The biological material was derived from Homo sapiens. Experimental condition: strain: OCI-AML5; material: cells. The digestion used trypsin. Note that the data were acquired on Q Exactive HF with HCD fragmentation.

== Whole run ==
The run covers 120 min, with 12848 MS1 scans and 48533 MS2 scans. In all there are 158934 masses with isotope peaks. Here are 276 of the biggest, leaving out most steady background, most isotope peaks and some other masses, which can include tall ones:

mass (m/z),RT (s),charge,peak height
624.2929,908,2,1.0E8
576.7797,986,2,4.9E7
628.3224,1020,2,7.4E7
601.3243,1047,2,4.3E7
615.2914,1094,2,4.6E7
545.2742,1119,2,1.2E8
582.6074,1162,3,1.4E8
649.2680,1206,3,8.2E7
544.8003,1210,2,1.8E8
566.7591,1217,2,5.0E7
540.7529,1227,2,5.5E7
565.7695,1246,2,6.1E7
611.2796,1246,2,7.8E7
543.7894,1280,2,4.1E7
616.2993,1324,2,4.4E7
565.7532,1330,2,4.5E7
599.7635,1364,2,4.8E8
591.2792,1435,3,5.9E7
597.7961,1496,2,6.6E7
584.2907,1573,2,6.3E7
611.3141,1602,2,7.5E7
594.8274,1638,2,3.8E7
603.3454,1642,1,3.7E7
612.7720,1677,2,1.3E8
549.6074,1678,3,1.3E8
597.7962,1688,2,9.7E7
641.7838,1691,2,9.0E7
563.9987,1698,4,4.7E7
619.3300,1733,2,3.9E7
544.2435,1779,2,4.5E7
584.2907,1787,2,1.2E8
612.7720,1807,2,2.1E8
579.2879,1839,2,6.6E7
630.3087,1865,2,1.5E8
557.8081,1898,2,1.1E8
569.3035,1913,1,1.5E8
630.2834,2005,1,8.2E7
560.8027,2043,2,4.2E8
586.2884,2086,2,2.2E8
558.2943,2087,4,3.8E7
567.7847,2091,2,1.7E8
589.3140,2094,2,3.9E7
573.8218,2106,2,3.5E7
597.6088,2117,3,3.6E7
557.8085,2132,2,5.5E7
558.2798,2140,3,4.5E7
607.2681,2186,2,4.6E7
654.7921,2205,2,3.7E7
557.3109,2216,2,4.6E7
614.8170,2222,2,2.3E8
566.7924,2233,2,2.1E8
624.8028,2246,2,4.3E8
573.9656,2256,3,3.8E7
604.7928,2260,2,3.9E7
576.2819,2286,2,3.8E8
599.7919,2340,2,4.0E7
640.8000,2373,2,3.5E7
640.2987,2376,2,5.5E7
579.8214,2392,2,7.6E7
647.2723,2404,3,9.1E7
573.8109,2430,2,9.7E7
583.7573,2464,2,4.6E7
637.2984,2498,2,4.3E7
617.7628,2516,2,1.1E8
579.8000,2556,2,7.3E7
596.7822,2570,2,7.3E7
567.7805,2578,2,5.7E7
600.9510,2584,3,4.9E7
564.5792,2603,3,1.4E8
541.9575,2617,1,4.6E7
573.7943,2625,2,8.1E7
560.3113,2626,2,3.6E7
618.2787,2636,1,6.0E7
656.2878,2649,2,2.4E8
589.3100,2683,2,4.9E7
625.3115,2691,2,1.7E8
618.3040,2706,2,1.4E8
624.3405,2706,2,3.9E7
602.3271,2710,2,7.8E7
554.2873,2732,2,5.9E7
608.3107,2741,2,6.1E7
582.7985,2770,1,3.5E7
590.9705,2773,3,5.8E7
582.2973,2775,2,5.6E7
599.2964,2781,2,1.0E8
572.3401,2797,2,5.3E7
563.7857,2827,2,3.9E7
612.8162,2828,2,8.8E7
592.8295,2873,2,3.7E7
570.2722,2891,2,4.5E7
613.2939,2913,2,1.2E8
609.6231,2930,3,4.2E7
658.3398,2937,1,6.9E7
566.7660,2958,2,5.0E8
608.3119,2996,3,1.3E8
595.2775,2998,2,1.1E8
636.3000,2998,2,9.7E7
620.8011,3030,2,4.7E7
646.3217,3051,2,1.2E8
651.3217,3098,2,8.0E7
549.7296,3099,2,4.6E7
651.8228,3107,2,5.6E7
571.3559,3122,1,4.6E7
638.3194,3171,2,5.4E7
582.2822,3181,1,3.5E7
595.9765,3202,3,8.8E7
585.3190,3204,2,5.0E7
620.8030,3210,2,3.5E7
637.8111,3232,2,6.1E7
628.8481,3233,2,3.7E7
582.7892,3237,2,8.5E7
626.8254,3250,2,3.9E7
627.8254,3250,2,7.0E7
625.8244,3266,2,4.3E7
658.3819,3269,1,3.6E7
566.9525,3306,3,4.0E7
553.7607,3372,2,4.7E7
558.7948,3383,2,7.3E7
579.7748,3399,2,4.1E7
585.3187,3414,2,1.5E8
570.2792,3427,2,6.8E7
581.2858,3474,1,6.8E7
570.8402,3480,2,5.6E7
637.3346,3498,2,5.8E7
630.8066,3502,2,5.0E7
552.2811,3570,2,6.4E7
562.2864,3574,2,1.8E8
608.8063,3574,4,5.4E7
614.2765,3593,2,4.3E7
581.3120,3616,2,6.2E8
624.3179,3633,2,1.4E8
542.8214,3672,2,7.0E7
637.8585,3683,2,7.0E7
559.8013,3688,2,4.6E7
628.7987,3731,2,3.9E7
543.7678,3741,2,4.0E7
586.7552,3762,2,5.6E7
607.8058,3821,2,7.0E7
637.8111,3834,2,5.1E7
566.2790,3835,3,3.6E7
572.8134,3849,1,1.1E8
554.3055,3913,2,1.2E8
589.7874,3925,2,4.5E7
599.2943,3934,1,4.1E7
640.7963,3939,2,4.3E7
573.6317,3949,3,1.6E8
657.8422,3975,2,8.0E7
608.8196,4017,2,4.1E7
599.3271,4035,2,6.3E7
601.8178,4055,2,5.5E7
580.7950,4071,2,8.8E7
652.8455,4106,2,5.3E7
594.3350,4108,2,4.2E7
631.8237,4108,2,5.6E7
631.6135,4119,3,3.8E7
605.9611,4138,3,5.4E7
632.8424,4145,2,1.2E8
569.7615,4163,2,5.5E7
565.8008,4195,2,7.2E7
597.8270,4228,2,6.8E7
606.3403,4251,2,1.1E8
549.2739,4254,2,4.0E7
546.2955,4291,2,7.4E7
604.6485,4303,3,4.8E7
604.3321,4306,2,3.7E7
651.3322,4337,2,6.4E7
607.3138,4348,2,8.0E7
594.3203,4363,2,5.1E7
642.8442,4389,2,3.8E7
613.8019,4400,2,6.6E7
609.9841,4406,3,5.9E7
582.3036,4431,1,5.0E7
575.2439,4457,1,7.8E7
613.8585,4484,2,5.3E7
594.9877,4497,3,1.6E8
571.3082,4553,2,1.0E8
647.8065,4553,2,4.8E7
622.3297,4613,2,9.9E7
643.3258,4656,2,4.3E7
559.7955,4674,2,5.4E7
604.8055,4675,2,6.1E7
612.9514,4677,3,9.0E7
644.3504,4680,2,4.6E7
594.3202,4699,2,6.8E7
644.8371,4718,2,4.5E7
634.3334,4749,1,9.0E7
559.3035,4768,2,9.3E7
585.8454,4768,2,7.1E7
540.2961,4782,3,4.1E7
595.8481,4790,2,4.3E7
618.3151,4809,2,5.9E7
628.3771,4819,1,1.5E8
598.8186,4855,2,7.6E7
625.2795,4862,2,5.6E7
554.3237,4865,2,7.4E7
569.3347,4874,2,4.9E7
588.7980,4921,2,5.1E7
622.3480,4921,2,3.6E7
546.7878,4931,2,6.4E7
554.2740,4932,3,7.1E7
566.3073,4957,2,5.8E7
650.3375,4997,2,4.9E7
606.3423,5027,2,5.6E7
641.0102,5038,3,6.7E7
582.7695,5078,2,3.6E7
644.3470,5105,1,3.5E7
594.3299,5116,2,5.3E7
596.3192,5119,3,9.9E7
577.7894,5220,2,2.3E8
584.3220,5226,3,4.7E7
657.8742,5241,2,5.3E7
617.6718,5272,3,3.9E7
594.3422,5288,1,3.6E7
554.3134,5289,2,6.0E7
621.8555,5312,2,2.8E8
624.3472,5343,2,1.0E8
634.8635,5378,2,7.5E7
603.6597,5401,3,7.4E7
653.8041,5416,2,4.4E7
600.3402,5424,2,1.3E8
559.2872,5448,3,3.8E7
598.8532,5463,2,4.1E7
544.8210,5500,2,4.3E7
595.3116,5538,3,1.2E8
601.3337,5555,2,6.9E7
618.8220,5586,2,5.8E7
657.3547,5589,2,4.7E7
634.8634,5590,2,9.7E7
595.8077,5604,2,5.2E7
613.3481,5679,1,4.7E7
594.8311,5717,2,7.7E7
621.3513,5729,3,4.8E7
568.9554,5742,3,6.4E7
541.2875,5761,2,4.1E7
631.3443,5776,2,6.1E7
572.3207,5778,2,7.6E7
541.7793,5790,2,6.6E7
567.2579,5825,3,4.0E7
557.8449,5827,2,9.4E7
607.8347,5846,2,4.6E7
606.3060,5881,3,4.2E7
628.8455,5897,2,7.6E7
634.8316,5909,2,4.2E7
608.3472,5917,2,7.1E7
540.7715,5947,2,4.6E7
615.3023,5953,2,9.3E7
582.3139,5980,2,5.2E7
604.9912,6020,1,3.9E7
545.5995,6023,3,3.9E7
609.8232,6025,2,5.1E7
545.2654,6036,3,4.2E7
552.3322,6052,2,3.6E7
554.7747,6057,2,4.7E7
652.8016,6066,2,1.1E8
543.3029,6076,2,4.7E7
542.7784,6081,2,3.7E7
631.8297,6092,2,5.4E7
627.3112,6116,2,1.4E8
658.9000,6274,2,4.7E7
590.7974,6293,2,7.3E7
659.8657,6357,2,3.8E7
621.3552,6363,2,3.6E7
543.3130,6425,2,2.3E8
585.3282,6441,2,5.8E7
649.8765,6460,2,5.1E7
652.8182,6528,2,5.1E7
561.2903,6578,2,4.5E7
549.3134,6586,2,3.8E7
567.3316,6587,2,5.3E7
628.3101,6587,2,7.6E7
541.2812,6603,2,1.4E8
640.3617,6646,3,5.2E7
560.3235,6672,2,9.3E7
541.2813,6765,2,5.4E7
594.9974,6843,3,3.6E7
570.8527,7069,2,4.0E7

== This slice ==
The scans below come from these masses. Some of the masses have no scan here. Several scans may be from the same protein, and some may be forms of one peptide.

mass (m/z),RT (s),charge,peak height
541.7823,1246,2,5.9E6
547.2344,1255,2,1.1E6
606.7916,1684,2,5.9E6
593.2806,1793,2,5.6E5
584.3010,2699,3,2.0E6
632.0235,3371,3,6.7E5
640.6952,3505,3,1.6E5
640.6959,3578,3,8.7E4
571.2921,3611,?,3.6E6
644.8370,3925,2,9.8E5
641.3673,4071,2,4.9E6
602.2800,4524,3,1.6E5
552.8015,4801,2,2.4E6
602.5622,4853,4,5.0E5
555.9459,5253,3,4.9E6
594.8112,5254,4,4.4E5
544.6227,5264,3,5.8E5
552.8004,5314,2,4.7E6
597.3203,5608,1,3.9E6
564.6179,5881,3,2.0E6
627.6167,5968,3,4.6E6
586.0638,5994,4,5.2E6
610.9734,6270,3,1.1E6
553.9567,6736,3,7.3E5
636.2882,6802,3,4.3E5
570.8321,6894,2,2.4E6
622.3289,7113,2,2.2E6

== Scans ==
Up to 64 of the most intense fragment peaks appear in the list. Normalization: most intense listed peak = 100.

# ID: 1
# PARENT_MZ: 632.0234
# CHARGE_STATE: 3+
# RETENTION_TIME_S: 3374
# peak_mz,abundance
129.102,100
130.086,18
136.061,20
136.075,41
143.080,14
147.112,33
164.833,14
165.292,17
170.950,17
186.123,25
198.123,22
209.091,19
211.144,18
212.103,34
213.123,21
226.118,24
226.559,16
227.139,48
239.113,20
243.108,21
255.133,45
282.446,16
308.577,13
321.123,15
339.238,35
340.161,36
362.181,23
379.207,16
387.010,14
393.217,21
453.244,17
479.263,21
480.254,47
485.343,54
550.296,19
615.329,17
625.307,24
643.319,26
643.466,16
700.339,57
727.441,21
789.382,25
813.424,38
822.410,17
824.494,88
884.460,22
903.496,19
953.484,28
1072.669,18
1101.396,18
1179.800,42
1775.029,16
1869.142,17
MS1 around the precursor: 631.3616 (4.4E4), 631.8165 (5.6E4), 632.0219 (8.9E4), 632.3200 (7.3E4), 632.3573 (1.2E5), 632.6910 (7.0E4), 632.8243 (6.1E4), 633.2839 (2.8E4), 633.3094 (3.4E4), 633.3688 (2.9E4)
Best hit: AAVHTYGIASVPNQPLKK - almost certain
Marked peaks: y1-18 129.102; y7 824.494; b7 700.339; y4 485.343; b5 480.254; immonium Y 136.075; b8 813.424; int PNQ 340.161; int PLK 339.238; y1 147.112; b10-18 953.484; b6 643.319; b6-18 625.307; b9 884.460; y6 727.441; int PNQPL 550.296; y17-17(2+) 903.496; y1-17 130.086; int NQPL 453.244; b4 379.207; b2 143.080

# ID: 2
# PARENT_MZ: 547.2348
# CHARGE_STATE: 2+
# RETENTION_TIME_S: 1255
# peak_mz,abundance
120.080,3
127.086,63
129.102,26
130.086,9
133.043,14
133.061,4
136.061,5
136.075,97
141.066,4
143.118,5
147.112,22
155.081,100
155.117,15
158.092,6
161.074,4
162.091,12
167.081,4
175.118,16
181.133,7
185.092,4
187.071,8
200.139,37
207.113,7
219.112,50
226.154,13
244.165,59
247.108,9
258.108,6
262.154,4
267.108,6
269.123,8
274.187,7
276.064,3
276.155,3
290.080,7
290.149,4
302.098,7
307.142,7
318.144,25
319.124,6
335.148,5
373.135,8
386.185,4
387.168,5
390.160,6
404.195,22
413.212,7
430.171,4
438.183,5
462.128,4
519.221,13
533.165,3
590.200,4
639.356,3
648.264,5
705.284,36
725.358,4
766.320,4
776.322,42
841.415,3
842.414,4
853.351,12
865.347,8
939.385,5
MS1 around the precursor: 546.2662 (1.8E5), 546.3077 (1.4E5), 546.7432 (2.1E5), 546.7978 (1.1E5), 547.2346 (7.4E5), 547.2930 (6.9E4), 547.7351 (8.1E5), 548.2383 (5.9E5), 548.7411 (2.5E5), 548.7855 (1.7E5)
Best hit: (+26.02)-AGYAGEDC(+57.02)PK - highly likely
Marked peaks: b2 155.081; immonium Y 136.075; a2 127.086; y2 244.165; y7 776.322; y6 705.284; y1-18 129.102; b3 318.144; y1 147.112; y3 404.195; immonium C(cam) 133.043; y4 519.221; y2-18 226.154; y1-17 130.086; int AGED 373.135; int GE 187.071; int GED 302.098; int AGE 258.108; y3-17 387.168; y5 648.264; y8 939.385; a3 290.149; y3-18 386.185; int GEDC(+57.02) 462.128; int DC(+57.02) 276.064

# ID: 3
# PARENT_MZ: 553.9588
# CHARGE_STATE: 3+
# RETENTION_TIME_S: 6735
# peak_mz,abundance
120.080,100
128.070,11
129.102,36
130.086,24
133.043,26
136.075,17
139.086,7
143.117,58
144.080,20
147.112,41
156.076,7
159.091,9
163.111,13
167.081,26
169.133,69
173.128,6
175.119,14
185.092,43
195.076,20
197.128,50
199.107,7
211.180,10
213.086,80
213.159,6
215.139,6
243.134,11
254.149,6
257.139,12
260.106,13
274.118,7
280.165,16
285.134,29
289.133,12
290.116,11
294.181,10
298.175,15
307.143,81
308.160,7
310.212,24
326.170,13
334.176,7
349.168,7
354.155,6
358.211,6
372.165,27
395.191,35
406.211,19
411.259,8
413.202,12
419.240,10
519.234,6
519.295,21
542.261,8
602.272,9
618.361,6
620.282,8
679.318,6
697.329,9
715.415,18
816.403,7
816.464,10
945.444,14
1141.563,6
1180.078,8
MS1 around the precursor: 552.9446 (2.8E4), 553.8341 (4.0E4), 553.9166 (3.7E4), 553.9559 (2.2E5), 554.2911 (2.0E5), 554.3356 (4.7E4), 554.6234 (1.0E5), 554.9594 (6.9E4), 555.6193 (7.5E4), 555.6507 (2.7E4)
Best hit: (+26.02)-EGISFHFTPVLVC(+57.02)K - highly likely
Marked peaks: immonium F 120.080; y2 307.143; b2 213.086; int PV-28 169.133; int PV 197.128; a2 185.092; y1 147.112; y1-18 129.102; b4-18 395.191; int FH 285.134; int SFH 372.165; immonium C(cam) 133.043; int PVL 310.212; y1-17 130.086; y4 519.295; b2-18 195.076; y3 406.211; y6 715.415; a3 298.175; b8 945.444; int VC(+57.02) 260.106; b3 326.170; y2-18 289.133; b4 413.202; int FH-28 257.139; a1 128.070; y2-17 290.116; y7 816.464; b6 697.329; b5-18 542.261; int TPVL 411.259; b3-18 308.160; int TP 199.107; b6(2+) 349.168; int VL 213.159; y6(2+) 358.211; int SFH-18 354.155; b10 1141.563; int SFHF 519.234; b6-18 679.318; y5 618.361

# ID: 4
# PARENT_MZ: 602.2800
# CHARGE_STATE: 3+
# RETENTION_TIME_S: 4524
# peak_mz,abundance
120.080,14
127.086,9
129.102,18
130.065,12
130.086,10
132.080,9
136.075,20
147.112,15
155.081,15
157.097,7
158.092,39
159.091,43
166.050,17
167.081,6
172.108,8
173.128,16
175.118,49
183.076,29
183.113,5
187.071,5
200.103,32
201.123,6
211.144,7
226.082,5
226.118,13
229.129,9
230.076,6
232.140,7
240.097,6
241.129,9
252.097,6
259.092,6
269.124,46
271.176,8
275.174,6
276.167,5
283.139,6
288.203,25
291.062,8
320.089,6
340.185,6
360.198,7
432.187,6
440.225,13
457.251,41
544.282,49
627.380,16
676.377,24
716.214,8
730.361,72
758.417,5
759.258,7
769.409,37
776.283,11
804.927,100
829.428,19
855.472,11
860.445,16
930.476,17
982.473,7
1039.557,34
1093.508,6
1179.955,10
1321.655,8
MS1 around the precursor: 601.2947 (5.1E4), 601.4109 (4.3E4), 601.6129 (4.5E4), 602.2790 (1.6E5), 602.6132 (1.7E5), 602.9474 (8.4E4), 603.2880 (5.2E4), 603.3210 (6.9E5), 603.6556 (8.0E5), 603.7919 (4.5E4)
Best hit: (+26.02)-NQYDNDVTVWSPQGR - highly likely
Marked peaks: y6 730.361; y1 175.118; y5 544.282; b2 269.124; immonium W 159.091; y4 457.251; y1-17 158.092; immonium Y 136.075; y7 829.428; y8 930.476; int VT-28 173.128; y4-17 440.225; int PQ 226.118; b6 776.283; y4(2+) 229.129; a2 241.129; b6-17 759.258; y3 360.198; y2 232.140; int DN 230.076; int PQG 283.139; b2-17 252.097; int VT 201.123; b3 432.187; int VT-18 183.113

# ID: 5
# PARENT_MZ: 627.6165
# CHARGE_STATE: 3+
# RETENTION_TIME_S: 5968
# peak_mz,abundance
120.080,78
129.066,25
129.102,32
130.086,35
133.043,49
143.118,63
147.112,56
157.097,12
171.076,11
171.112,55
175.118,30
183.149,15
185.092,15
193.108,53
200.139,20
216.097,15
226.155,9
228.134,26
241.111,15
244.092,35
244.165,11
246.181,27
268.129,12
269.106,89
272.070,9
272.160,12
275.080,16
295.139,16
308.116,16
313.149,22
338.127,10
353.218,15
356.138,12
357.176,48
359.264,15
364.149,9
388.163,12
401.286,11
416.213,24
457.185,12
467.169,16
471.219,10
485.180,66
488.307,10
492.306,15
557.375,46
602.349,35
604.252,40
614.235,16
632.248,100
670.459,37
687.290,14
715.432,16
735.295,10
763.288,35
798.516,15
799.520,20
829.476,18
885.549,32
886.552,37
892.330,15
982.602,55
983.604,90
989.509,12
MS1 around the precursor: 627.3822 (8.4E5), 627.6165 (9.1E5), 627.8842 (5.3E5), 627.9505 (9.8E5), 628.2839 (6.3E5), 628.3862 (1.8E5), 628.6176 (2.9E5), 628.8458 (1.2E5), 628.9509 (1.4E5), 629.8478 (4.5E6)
Best hit: HMSEFMEC(+57.02)NLNELVK - almost certain
Marked peaks: b5 632.248; b2 269.106; immonium F 120.080; b4 485.180; y1 147.112; immonium C(cam) 133.043; int LNE 357.176; a5 604.252; y5 602.349; b6 763.288; y1-17 130.086; y1-18 129.102; y2 246.181; y7 829.476; b4-18 467.169; b5-18 614.235; y6 715.432; a2 241.111; b7 892.330; y3 359.264; y8 989.509; int C(+57.02)NL 388.163; a4 457.185; b3 356.138; b3-18 338.127; int NLNE 471.219; y4 488.307; a6 735.295; int SEF 364.149

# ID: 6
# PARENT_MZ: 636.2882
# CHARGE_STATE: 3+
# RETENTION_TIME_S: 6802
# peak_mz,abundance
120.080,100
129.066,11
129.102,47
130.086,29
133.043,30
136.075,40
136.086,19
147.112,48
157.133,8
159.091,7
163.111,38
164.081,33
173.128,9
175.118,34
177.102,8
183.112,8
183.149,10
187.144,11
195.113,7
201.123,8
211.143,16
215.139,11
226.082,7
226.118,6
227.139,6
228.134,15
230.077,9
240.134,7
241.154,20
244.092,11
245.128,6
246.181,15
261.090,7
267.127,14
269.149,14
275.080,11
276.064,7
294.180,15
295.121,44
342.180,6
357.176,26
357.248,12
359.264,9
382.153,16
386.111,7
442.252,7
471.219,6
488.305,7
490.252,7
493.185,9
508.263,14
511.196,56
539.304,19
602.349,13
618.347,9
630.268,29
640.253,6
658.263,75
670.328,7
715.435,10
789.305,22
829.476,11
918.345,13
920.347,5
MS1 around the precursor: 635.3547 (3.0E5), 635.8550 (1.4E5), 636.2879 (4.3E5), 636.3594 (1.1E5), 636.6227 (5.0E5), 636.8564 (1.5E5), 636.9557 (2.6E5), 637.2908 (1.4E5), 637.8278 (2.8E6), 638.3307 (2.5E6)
Relative to scan 5, this peptide measures about 26.02 Da heavier. The peaks in common include that scan's y1, y2, y3, y4, y5, y6 and y7. Moved by the same mass: scan 5's b2 to 295.121, b3 to 382.153, b4 to 511.196, b5 to 658.263, b6 to 789.305.
Best hit: (+26.02)-HMSEFMEC(+57.02)NLNELVK - highly likely
Marked peaks: immonium F 120.080; b5 658.263; b4 511.196; y1 147.112; y1-18 129.102; b2 295.121; b1 164.081; immonium C(cam) 133.043; a5 630.268; y1-17 130.086; int LNE 357.176; b6 789.305; a1 136.086; b3 382.153; y2 246.181; int NL 228.134; a2 267.127; b7 918.345; y5 602.349; int NE 244.092; y7 829.476; int C(+57.02)N 275.080; y6 715.435; b4-18 493.185; y3 359.264; int NE-18 226.082; int ME 261.090; y4 488.305; int NLNE 471.219; b5-18 640.253

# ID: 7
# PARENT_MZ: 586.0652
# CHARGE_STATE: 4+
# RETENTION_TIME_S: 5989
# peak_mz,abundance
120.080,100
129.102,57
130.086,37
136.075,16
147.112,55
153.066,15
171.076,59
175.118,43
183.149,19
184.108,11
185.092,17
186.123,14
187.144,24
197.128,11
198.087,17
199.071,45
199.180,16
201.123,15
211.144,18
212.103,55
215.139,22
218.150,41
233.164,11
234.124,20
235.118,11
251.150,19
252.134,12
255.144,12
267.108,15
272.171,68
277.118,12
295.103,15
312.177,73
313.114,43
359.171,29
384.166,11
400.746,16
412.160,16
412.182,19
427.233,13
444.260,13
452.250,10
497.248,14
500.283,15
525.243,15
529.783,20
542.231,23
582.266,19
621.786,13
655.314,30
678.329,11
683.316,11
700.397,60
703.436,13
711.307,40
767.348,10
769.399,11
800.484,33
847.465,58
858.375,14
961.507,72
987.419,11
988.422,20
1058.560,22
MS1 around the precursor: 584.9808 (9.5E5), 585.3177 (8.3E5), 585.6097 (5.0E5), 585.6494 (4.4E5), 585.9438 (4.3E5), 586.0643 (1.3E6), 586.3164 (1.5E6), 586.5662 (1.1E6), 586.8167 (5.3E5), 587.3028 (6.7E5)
Best hit: (+26.02)-DGNVLLHEMQIQHPTASLIAK - about even
Marked peaks: a2 171.076; y1-18 129.102; y1 147.112; b2 199.071; b3 313.114; y2 218.150; y1-17 130.086; y8 800.484; b4 412.182; y8(2+) 400.746; b3-18 295.103; y2-17 201.123; y7 703.436

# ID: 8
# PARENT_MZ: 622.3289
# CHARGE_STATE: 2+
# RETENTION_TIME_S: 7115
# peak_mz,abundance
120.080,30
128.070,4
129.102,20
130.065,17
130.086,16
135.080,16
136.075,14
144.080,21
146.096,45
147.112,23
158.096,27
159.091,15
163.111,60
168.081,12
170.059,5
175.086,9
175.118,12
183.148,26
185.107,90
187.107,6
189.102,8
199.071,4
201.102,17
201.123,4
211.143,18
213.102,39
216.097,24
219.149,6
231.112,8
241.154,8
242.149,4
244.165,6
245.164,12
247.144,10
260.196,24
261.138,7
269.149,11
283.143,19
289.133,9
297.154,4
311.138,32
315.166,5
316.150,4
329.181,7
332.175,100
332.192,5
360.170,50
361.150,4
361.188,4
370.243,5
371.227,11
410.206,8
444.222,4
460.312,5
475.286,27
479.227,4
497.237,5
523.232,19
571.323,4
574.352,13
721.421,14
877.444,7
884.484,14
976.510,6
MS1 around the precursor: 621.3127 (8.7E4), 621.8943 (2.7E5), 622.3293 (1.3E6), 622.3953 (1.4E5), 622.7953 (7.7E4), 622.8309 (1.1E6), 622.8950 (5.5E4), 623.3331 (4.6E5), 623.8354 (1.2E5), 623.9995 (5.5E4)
Best hit: (+26.02)-FWYFVSQLK - highly likely
Marked peaks: a2 332.175; b2 360.170; a1 146.096; immonium F 120.080; y4 475.286; y2 260.196; y1 147.112; y1-18 129.102; b3 523.232; y1-17 130.086; immonium W 159.091; immonium Y 136.075; y6 721.421; y7 884.484; y5 574.352; y3-17 371.227; int YFV 410.206; int SQL 329.181; int YFVS 497.237; int VSQ 315.166; y3-18 370.243; int VSQ-18 297.154

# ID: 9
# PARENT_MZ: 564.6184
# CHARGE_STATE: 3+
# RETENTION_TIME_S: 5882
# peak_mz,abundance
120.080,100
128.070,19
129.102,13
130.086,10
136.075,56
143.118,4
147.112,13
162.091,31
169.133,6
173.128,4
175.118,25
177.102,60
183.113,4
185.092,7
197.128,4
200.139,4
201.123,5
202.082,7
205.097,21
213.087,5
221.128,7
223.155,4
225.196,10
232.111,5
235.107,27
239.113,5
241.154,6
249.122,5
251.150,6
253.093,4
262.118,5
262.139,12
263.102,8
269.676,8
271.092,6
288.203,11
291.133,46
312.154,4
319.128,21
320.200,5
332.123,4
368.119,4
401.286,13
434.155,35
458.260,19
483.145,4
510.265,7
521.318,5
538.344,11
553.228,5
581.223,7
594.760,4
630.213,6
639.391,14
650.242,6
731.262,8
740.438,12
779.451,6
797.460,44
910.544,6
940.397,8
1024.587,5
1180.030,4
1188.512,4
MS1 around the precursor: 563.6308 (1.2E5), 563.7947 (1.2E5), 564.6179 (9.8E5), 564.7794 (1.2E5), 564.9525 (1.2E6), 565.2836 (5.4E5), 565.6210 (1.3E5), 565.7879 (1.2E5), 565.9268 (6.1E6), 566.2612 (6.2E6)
Best hit: (+26.02)-YEDFSNLGTTHLLR - highly likely
Marked peaks: immonium F 120.080; immonium Y 136.075; a2 291.133; y7 797.460; b3 434.155; a1 162.091; int FS 235.107; y1 175.118; b2 319.128; y5 639.391; y3 401.286; y6 740.438; y2 288.203; y4 538.344; int DF 263.102; y4(2+) 269.676; int SN 202.082; b4 581.223; b5-18 650.242; y8 910.544; int HL 251.150; y7-18 779.451; int TH 239.113; y5(2+) 320.200; y4-17 521.318; y9 1024.587; a4 553.228; int HL-28 223.155

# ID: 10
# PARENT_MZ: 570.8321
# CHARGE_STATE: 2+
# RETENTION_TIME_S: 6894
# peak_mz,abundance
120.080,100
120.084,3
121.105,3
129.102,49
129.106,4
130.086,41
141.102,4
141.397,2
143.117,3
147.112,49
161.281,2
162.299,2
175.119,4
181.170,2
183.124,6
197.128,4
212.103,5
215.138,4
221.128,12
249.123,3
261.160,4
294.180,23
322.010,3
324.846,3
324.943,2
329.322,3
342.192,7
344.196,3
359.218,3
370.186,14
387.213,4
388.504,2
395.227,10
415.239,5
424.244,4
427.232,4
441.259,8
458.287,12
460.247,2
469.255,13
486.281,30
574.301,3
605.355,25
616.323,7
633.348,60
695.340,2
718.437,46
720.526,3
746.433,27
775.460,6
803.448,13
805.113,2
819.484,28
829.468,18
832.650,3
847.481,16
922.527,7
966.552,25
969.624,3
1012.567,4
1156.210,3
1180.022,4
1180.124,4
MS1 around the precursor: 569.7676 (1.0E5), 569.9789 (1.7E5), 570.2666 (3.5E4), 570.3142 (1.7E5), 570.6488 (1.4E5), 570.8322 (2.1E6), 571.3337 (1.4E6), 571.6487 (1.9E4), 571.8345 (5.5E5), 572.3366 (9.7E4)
Best hit: (+26.02)-RGFVFITFK - highly likely
Marked peaks: immonium F 120.080; b5 633.348; y1-18 129.102; y1 147.112; a6 718.437; y1-17 130.086; b4 486.281; a7 819.484; b6 746.433; a5 605.355; y2 294.180; b7-18 829.468; b7 847.481; b3-17 370.186; b4-17 469.255; int TF-28 221.128; a4 458.287; y3 395.227; b5-17 616.323; b1 183.124; b7-18(2+) 415.239; b3 387.213; int FI 261.160; int IT-18 197.128; int IT 215.138; b7(2+) 424.244; int TF 249.123; a3 359.218

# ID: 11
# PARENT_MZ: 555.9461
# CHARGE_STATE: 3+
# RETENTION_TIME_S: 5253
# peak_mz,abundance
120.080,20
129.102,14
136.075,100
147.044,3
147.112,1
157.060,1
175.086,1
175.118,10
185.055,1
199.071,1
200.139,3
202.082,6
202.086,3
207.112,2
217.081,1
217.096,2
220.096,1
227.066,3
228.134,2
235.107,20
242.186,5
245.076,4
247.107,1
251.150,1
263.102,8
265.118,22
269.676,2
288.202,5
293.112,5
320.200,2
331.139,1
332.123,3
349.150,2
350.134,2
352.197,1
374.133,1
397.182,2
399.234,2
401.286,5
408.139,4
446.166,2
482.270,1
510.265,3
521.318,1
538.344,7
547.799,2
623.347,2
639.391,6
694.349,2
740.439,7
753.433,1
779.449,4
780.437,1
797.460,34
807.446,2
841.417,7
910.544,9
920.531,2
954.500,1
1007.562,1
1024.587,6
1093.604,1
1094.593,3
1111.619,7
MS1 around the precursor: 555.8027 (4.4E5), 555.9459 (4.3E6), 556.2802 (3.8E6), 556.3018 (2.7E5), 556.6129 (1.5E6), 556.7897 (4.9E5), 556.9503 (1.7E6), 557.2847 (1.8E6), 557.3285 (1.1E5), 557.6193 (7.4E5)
Against scan 9, this peptide measures about 26.02 Da lighter. The peaks in common include scan 9's y4, y4(2+), y5, y5(2+), y6, y7, y8 and y9. Moved by the same mass: that scan's b2 to 293.112, b3 to 408.139.
Best hit: YEDFSNLGTTHLLR - almost certain
Marked peaks: immonium Y 136.075; y7 797.460; a2 265.118; int FS 235.107; immonium F 120.080; y1 175.118; y8 910.544; int DF 263.102; y6 740.439; y10 1111.619; y4 538.344; y9 1024.587; y5 639.391; int SN 202.082; y3 401.286; y2 288.202; b2 293.112; int ED 245.076; b3 408.139; y7-18 779.449; int DFS-18 332.123; y10-17 1094.593; int NL-28 200.139; int ED-18 227.066; y7(2+) 399.234; int DFS 350.134; y4(2+) 269.676; int FS-18 217.096; y5(2+) 320.200; int FSN 349.150; int FS-28 207.112; int NL 228.134; int GTTH 397.182; y10-17(2+) 547.799; int THL 352.197; int HL 251.150; y9-17 1007.562; y4-17 521.318; y10-18 1093.604; int FSN-18 331.139; y7-17 780.437; int ED-28 217.081

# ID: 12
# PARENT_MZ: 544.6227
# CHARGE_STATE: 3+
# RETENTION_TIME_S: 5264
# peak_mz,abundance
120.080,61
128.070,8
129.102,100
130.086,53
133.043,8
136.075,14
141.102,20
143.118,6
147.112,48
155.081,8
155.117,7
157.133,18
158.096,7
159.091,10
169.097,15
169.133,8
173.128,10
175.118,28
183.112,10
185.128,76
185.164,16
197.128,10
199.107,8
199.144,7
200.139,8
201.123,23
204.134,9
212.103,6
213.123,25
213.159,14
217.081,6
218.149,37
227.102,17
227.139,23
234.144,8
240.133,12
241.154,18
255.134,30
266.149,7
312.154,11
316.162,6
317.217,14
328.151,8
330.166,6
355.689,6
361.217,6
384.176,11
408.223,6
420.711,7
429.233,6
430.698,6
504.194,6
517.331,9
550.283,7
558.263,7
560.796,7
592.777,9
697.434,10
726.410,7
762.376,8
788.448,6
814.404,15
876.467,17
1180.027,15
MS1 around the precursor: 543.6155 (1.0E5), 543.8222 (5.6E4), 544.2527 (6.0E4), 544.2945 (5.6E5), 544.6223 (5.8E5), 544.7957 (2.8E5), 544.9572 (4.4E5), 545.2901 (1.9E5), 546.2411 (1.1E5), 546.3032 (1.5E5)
Best hit: (+26.02)-IDEKPETFESLVAK - highly likely
Marked peaks: y1-18 129.102; immonium F 120.080; y1-17 130.086; y1 147.112; y2 218.149; b2 255.134; a2 227.139; y2-17 201.123; y3 317.217; int ESL-18 312.154; b3 384.176; y5 517.331; b10-18(2+) 592.777; int PET 328.151; y2-18 200.139; b9(2+) 558.263; y10(2+) 560.796; int ESLV 429.233; int ESL 330.166

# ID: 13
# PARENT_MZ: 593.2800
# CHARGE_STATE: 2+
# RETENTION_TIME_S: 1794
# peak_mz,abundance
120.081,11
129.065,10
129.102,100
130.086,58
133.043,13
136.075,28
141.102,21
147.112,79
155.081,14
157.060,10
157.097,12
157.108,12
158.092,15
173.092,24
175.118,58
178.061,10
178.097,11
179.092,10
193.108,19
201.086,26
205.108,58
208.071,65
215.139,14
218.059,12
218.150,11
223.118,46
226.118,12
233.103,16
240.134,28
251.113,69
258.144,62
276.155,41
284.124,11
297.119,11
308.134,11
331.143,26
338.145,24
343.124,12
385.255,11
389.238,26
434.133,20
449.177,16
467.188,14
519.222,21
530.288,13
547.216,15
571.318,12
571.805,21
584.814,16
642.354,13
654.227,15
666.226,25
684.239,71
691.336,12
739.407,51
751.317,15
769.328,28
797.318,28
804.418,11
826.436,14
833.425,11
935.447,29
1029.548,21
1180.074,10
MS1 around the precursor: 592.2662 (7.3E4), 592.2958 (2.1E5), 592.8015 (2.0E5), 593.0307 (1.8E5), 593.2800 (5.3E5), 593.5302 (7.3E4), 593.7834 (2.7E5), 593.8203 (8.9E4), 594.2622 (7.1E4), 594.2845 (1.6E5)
Best hit: (+26.02)-SHSEC(+57.02)GIIEK - highly likely
Marked peaks: y1-18 129.102; y1 147.112; b6 684.239; b2 251.113; y2-18 258.144; y1-17 130.086; a2 223.118; y2 276.155; y8 935.447; b7 797.318; a7 769.328; int C(+57.02)GI 331.143; y3 389.238; b6-18 666.226; b3 338.145; int SEC(+57.02)G 434.133; b4-18 449.177; b2-18 233.103; b4 467.188; immonium C(cam) 133.043

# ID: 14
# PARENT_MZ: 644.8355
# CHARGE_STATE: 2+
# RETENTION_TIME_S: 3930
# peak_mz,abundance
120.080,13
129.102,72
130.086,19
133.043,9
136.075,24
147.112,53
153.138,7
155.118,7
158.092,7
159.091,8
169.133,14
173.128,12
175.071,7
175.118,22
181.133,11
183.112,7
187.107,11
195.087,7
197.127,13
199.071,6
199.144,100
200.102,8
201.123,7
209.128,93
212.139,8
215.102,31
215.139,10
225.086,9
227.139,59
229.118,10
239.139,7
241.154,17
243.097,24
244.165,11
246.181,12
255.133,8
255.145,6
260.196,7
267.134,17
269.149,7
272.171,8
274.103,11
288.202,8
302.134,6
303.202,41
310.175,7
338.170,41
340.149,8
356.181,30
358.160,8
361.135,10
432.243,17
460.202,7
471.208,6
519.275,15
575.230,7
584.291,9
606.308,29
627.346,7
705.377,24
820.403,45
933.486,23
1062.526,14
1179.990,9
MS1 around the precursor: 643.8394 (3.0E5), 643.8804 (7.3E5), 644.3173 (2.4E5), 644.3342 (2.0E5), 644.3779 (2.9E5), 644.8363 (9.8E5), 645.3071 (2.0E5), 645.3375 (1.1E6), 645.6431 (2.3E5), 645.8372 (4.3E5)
Best hit: (+26.02)-LSEIDVSSEGVK - highly likely
Marked peaks: a2 199.144; b2-18 209.128; y1-18 129.102; b2 227.139; y1 147.112; y8 820.403; y3 303.202; b3-18 338.170; int DV 215.102; b3 356.181; y6 606.308; y7 705.377; y9 933.486; y1-17 130.086; y4 432.243; y5 519.275; y10 1062.526; y2 246.181; int VS 187.107; int SEG 274.103; int SSEG 361.135; int ID 229.118; b5 584.291; int EID 358.160; int EID-18 340.149; int ID-28 201.123; int SS 175.071; int DVS 302.134

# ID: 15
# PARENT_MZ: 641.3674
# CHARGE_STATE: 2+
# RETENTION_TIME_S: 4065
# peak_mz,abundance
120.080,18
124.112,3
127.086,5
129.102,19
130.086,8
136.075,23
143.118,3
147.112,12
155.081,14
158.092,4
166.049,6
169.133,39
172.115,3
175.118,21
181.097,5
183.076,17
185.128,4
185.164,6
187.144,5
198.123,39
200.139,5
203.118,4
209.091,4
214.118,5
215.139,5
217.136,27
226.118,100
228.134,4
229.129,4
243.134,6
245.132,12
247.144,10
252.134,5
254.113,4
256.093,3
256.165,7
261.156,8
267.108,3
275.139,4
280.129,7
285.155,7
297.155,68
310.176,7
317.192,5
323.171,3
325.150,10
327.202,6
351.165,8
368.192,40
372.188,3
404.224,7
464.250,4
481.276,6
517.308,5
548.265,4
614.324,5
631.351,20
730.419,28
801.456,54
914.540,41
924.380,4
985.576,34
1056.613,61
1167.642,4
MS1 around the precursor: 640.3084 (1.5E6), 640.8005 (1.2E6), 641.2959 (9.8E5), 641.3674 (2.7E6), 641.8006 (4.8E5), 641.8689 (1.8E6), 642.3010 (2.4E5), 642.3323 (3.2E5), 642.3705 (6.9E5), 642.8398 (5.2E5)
Best hit: (+26.02)-AQAALAVNISAAR - highly likely
Marked peaks: b2 226.118; b3 297.155; y11 1056.613; y8 801.456; y9 914.540; b4 368.192; a2 198.123; y10 985.576; y7 730.419; y1 175.118; y6 631.351; b4-17 351.165; b3-17 280.129; y4 404.224; int AVN 285.155; int AAL 256.165; int VNI 327.202; b5 481.276; y5 517.308; int VN 214.118; y6-17 614.324; y3 317.192; int NI-28 200.139; int NI 228.134; y12-17 1167.642; int AL 185.128; y1-17 158.092; b5-17 464.250; b2-17 209.091; y2-17 229.129

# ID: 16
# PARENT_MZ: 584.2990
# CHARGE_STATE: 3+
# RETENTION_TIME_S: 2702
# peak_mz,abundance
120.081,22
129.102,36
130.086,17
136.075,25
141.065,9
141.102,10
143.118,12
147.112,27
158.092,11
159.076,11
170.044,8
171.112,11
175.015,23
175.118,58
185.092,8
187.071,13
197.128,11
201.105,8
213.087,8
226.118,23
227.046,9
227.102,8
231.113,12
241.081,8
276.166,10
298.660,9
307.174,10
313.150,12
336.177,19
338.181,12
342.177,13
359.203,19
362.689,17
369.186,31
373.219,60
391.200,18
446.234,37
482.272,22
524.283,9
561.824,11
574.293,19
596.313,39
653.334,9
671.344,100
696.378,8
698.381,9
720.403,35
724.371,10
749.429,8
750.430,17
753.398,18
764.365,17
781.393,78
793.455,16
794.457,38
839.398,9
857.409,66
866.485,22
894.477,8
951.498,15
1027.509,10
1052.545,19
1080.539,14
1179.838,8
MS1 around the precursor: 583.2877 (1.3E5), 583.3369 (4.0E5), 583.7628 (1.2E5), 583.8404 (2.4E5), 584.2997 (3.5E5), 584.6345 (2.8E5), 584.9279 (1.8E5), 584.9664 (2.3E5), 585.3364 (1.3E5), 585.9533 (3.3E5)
Best hit: (+26.02)-RADLNQGIGEPQSPSR - more likely than not
Marked peaks: y6 671.344; b7 781.393; y8 857.409; y1 175.118; b5 596.313; y4 446.234; b3 369.186; int PQ 226.118; a8 866.485; b4 482.272; y5 574.293; a10 1052.545; y6(2+) 336.177; y3 359.203; a7 753.398; b7(2+) 391.200; b6(2+) 362.689; b7-17 764.365; b9 951.498; b10 1080.539; int AD 187.071; y3-17 342.177; int GI-28 143.118; int PQS 313.150; int GI 171.112; y1-17 158.092; int AD-28 159.076; b6 724.371; y10 1027.509; y8-18 839.398; b12(2+) 653.334; b5(2+) 298.660; int SP 185.092; int EP 227.102; b8 894.477; a6 696.378

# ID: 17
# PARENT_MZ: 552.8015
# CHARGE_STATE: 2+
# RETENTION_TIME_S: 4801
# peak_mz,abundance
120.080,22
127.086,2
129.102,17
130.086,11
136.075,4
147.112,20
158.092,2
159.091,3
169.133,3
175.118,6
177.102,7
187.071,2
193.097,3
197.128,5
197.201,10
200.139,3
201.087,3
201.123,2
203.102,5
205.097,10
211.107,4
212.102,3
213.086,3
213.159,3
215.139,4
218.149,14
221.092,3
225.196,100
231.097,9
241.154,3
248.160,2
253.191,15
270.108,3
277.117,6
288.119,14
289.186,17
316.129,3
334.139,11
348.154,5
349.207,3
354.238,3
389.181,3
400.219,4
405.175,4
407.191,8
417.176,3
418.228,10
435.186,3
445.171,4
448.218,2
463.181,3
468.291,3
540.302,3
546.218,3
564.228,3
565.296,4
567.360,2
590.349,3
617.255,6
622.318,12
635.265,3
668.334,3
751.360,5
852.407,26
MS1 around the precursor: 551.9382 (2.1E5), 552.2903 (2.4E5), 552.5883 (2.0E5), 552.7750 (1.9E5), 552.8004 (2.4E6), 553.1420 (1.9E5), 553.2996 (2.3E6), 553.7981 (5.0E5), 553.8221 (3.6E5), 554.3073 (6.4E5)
Best hit: (+26.02)-IITEGFEAAK - highly likely
Marked peaks: a2 225.196; y8 852.407; immonium F 120.080; y1 147.112; y3 289.186; y1-18 129.102; b2 253.191; int TEG 288.119; y2 218.149; y6 622.318; int EGF 334.139; y1-17 130.086; int GF 205.097; y4 418.228; int TE 231.097; int GF-28 177.102; int FE 277.117; y7 751.360; int FEA 348.154; int TE-28 203.102; int IT-18 197.128; int GFEA 405.175; y4-18 400.219; y5 565.296; int IT 215.139; y2-18 200.139; b3 354.238; int TEGF 435.186; int EA 201.087; int TE-18 213.086; int TEG-18 270.108; b5 540.302; int EGFE 463.181; int EGF-18 316.129; y2-17 201.123; int EG 187.071

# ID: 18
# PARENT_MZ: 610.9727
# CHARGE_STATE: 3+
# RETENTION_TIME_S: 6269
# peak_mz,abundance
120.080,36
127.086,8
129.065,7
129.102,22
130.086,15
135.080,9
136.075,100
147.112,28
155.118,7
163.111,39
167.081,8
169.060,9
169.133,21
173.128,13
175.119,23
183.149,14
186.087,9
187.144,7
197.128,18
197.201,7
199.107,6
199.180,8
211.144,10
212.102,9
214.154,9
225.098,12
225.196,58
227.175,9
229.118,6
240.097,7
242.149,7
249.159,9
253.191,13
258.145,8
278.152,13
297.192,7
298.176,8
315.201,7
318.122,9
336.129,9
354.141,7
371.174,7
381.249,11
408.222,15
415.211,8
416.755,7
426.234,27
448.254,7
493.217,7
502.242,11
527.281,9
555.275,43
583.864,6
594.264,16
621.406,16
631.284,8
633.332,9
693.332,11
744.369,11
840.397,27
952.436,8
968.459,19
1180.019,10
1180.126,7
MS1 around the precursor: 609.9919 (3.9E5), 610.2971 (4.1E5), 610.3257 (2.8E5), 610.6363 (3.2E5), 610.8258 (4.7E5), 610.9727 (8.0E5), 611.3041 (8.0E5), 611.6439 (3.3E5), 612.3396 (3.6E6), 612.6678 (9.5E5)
Best hit: (+26.02)-LGTQEYLQQLESHMK - highly likely
Marked peaks: immonium Y 136.075; b5 555.275; y1 147.112; b4 426.234; y1-18 129.102; a2 169.133; b2 197.128; y1-17 130.086; b4-18 408.222; y2 278.152; y6 744.369; y4 502.242; a5 527.281; int ESH-18 336.129; y5 631.284; b3 298.176; y3 415.211; int ESH 354.141

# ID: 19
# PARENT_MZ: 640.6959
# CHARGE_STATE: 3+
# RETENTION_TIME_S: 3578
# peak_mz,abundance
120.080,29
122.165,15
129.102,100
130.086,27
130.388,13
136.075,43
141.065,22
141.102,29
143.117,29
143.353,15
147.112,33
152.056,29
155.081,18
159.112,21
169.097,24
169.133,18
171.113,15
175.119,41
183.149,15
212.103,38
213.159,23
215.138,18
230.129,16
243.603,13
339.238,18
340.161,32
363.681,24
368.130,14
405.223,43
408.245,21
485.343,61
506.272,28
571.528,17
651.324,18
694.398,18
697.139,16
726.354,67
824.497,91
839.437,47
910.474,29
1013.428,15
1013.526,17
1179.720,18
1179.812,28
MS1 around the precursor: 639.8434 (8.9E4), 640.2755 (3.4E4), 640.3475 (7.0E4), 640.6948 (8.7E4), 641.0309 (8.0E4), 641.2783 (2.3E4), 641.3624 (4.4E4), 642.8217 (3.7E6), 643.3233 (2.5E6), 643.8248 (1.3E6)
Against scan 1, the neutral mass is about 26.02 Da heavier. Recurring here: that scan's y1, y4 and y7. Moved by the same mass: that scan's b2 to 169.097, b4 to 405.223, b5 to 506.272, b7 to 726.354, b8 to 839.437.
Best hit: (+26.02)-AAVHTYGIASVPNQPLKK - highly likely
Marked peaks: y1-18 129.102; y7 824.497; b7 726.354; y4 485.343; b8 839.437; immonium Y 136.075; b4 405.223; int PN 212.103; y1 147.112; int PNQ 340.161; int AV-28 143.117; a2 141.102; b9 910.474; b5 506.272; y1-17 130.086; b2 169.097; b7(2+) 363.681; b6-18 651.324; int PLK 339.238; int AV 171.113

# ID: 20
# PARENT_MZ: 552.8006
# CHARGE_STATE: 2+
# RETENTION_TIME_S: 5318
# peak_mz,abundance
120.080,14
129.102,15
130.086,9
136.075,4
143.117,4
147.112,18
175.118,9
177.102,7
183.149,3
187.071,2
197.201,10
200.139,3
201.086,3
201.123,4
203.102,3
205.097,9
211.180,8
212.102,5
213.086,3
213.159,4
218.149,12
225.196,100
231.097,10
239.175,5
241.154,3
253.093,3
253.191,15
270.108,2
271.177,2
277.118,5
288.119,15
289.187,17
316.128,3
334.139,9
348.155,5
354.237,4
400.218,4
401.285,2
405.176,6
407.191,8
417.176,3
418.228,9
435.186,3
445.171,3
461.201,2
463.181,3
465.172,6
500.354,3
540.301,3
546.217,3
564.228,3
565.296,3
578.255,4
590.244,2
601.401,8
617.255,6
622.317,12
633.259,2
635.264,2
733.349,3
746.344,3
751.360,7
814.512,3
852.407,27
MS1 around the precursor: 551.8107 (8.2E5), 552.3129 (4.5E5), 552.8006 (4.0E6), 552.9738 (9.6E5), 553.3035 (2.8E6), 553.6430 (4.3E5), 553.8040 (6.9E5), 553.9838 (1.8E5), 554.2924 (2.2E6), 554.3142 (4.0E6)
Same precursor as scan 17, but 9 min later. Recurring here: scan 17's y1, y2, y3, y4, y5, y6, y7 and y8.
Best hit: (+26.02)-IITEGFEAAK - highly likely
Marked peaks: a2 225.196; y8 852.407; y1 147.112; y3 289.187; b2 253.191; int TEG 288.119; y1-18 129.102; immonium F 120.080; y2 218.149; y6 622.317; int TE 231.097; int EGF 334.139; y4 418.228; int GF 205.097; y1-17 130.086; y7 751.360; int GF-28 177.102; int GFEA 405.176; int FEA 348.155; int FE 277.118; y4-18 400.218; y2-17 201.123; b3 354.237; y5 565.296; int TE-28 203.102; y2-18 200.139; int TE-18 213.086; int TEGF 435.186; int EGFE 463.181; b5 540.301; int EGF-18 316.128; y7-18 733.349; int EA 201.086; int TEG-18 270.108; int EG 187.071; y3-18 271.177

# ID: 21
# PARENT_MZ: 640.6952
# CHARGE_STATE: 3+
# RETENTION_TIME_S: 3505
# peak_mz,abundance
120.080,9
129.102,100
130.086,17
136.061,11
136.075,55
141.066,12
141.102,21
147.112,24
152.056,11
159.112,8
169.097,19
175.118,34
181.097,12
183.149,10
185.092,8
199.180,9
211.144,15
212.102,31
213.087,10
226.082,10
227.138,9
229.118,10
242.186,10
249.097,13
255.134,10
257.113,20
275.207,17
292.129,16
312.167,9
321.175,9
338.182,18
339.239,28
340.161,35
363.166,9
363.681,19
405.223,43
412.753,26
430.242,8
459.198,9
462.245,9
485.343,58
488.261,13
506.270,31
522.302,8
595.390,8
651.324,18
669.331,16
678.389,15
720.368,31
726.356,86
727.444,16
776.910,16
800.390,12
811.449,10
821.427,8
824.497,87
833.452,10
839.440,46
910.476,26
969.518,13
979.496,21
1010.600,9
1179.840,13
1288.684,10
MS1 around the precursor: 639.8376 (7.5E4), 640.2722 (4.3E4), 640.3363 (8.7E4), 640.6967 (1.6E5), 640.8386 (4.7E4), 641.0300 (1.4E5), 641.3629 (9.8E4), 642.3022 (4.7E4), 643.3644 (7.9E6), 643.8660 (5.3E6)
Same precursor as scan 19. Recurring here: that scan's b5, b7, b7(2+), b8, b9, y1, y4 and y7.
Best hit: (+26.02)-AAVHTYGIASVPNQPLKK - highly likely
Marked peaks: y1-18 129.102; y7 824.497; b7 726.356; y4 485.343; immonium Y 136.075; b8 839.440; b4 405.223; int PNQ 340.161; b5 506.270; int PN 212.102; int PLK 339.239; y7(2+) 412.753; b9 910.476; y1 147.112; b10-18 979.496; a2 141.102; b7(2+) 363.681; b2 169.097; b6-18 651.324; int VHT 338.182; y2 275.207; y1-17 130.086; y6 727.444; b6 669.331; int PNQPLK 678.389; int PL 211.144; b5-18 488.261; a8 811.449; int LK 242.186; int PL-28 183.149; y9 1010.600; int HTYG 459.198; b8-18 821.427

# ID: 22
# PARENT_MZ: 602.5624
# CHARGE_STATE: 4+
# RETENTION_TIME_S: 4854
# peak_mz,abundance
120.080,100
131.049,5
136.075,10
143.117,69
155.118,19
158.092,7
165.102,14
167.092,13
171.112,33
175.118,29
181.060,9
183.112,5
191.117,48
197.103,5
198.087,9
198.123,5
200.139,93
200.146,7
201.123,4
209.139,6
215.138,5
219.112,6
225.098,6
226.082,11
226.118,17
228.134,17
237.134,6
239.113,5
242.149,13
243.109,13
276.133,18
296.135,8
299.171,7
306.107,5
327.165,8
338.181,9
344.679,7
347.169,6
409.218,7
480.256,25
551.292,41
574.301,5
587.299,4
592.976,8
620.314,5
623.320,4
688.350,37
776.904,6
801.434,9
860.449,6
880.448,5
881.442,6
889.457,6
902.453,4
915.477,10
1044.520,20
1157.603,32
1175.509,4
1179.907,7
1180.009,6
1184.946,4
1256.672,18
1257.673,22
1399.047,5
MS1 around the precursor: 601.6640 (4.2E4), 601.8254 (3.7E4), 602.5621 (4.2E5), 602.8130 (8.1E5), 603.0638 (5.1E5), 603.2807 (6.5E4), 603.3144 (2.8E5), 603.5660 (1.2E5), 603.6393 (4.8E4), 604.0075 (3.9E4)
Best hit: (+57.02)-AVAFQNPQTHVIENLHAAAYR - more likely than not
Marked peaks: immonium F 120.080; a2 200.139; int VA-28 143.117; int AF-28 191.117; y5 551.292; int VA 171.112; y10 1157.603; y1 175.118; y4 480.256; y11 13C 1257.673; y9 1044.520; y11 1256.672; int FQ 276.133; b2 228.134; int PQ 226.118; int QN 243.109; immonium Y 136.075; y8 915.477; y2 338.181; y7 801.434; int PQT 327.165; y6(2+) 344.679; y3 409.218; b3 299.171; y1-17 158.092; b15(2+) 860.449; int AFQ 347.169; int HV 237.134; int HV-28 209.139; int AF 219.112; int TH 239.113; b5 574.301; int PQ-28 198.123

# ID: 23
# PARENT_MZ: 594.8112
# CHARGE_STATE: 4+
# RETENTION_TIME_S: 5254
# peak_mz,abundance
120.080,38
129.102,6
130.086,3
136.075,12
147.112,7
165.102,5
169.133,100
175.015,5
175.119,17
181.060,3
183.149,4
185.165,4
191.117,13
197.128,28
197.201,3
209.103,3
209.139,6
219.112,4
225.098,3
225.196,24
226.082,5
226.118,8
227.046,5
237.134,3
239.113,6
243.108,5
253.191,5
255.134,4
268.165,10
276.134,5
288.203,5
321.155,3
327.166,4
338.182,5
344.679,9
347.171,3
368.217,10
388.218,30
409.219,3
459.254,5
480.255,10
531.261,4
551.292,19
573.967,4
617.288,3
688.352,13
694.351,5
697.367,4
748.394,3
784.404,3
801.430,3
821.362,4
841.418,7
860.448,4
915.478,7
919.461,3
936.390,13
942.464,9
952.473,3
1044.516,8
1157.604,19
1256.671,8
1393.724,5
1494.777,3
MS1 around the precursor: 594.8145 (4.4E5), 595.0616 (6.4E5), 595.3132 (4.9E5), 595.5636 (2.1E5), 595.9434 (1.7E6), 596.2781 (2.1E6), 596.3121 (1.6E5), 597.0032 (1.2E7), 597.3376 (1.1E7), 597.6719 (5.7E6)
Best hit: (+26.02)-AVAFQNPQTHVIENLHAAAYR - highly likely
Marked peaks: a2 169.133; immonium F 120.080; b2 197.128; y5 551.292; y10 1157.604; y1 175.119; y6 688.352; int AF-28 191.117; immonium Y 136.075; y4 480.255; b3 268.165; y6(2+) 344.679; y11 1256.671; y9 1044.516; int PQ 226.118; y8 915.478; int TH 239.113; int HV-28 209.139; y2 338.182; int FQ 276.134; int QN 243.108; y12 1393.724; int AF 219.112; y15(2+) 860.448; int PQT 327.166; y15(3+) 573.967; y12(2+) 697.367; y7-17 784.404; y13 1494.777; y7 801.430; y2-17 321.155; int HV 237.134; int HA 209.103; int AFQ 347.171; y3 409.219

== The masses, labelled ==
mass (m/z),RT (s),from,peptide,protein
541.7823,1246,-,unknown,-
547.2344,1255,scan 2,(+26.02)-AGYAGEDC(+57.02)PK,ACTL6A (or a close relative)
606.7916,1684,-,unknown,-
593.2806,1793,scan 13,(+26.02)-SHSEC(+57.02)GIIEK,DDX20
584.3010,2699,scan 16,(+26.02)-RADLNQGIGEPQSPSR (uncertain),"EFHD2, if the peptide is right"
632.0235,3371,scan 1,AAVHTYGIASVPNQPLKK,DDX20
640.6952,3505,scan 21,(+26.02)-AAVHTYGIASVPNQPLKK,DDX20
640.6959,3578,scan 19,(+26.02)-AAVHTYGIASVPNQPLKK,DDX20
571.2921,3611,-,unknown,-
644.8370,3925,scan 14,(+26.02)-LSEIDVSSEGVK,EFHD2
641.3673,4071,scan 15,(+26.02)-AQAALAVNISAAR,CCT6A
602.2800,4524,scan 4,(+26.02)-NQYDNDVTVWSPQGR,PSMA1
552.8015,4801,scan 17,(+26.02)-IITEGFEAAK,CCT6A
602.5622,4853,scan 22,(+57.02)-AVAFQNPQTHVIENLHAAAYR (uncertain),"UQCRC2, if the peptide is right"
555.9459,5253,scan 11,YEDFSNLGTTHLLR,UQCRC2
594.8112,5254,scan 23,(+26.02)-AVAFQNPQTHVIENLHAAAYR,UQCRC2
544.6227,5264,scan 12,(+26.02)-IDEKPETFESLVAK,SLC4A1AP
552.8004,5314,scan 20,(+26.02)-IITEGFEAAK,CCT6A
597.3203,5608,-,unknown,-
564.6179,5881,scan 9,(+26.02)-YEDFSNLGTTHLLR,UQCRC2
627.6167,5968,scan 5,HMSEFMEC(+57.02)NLNELVK,PSMA1
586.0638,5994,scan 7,(+26.02)-DGNVLLHEMQIQHPTASLIAK (only a guess),"CCT6A, if the peptide is right"
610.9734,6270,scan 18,(+26.02)-LGTQEYLQQLESHMK,EDC4
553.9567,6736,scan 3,(+26.02)-EGISFHFTPVLVC(+57.02)K,ADPGK
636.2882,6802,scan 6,(+26.02)-HMSEFMEC(+57.02)NLNELVK,PSMA1
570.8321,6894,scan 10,(+26.02)-RGFVFITFK,HNRNPAB
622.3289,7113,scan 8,(+26.02)-FWYFVSQLK,RPL18A

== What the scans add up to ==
- Scans 1, 13, 19 and 21: 2 peptides of Probable ATP-dependent RNA helicase DDX20 (DDX20, Q9UHI6). These scans cover residues 457-474 and 520-529 of its 824 residues.
- Scans 4, 5 and 6: 2 peptides of Proteasome subunit alpha type-1 (PSMA1, P25786). These scans cover residues 4-18 and 175-189 of its 263 residues.
- Scans 9, 11 and 23: 2 peptides of Cytochrome b-c1 complex subunit 2, mitochondrial (UQCRC2, P22695). These scans cover residues 71-84 and 163-183 of its 453 residues. Scan 22 may belong here too.
- Scans 15, 17 and 20: 2 peptides of T-complex protein 1 subunit zeta (CCT6A, P40227). These scans cover residues 16-28 and 118-127 of its 531 residues. Scan 7 may belong here too.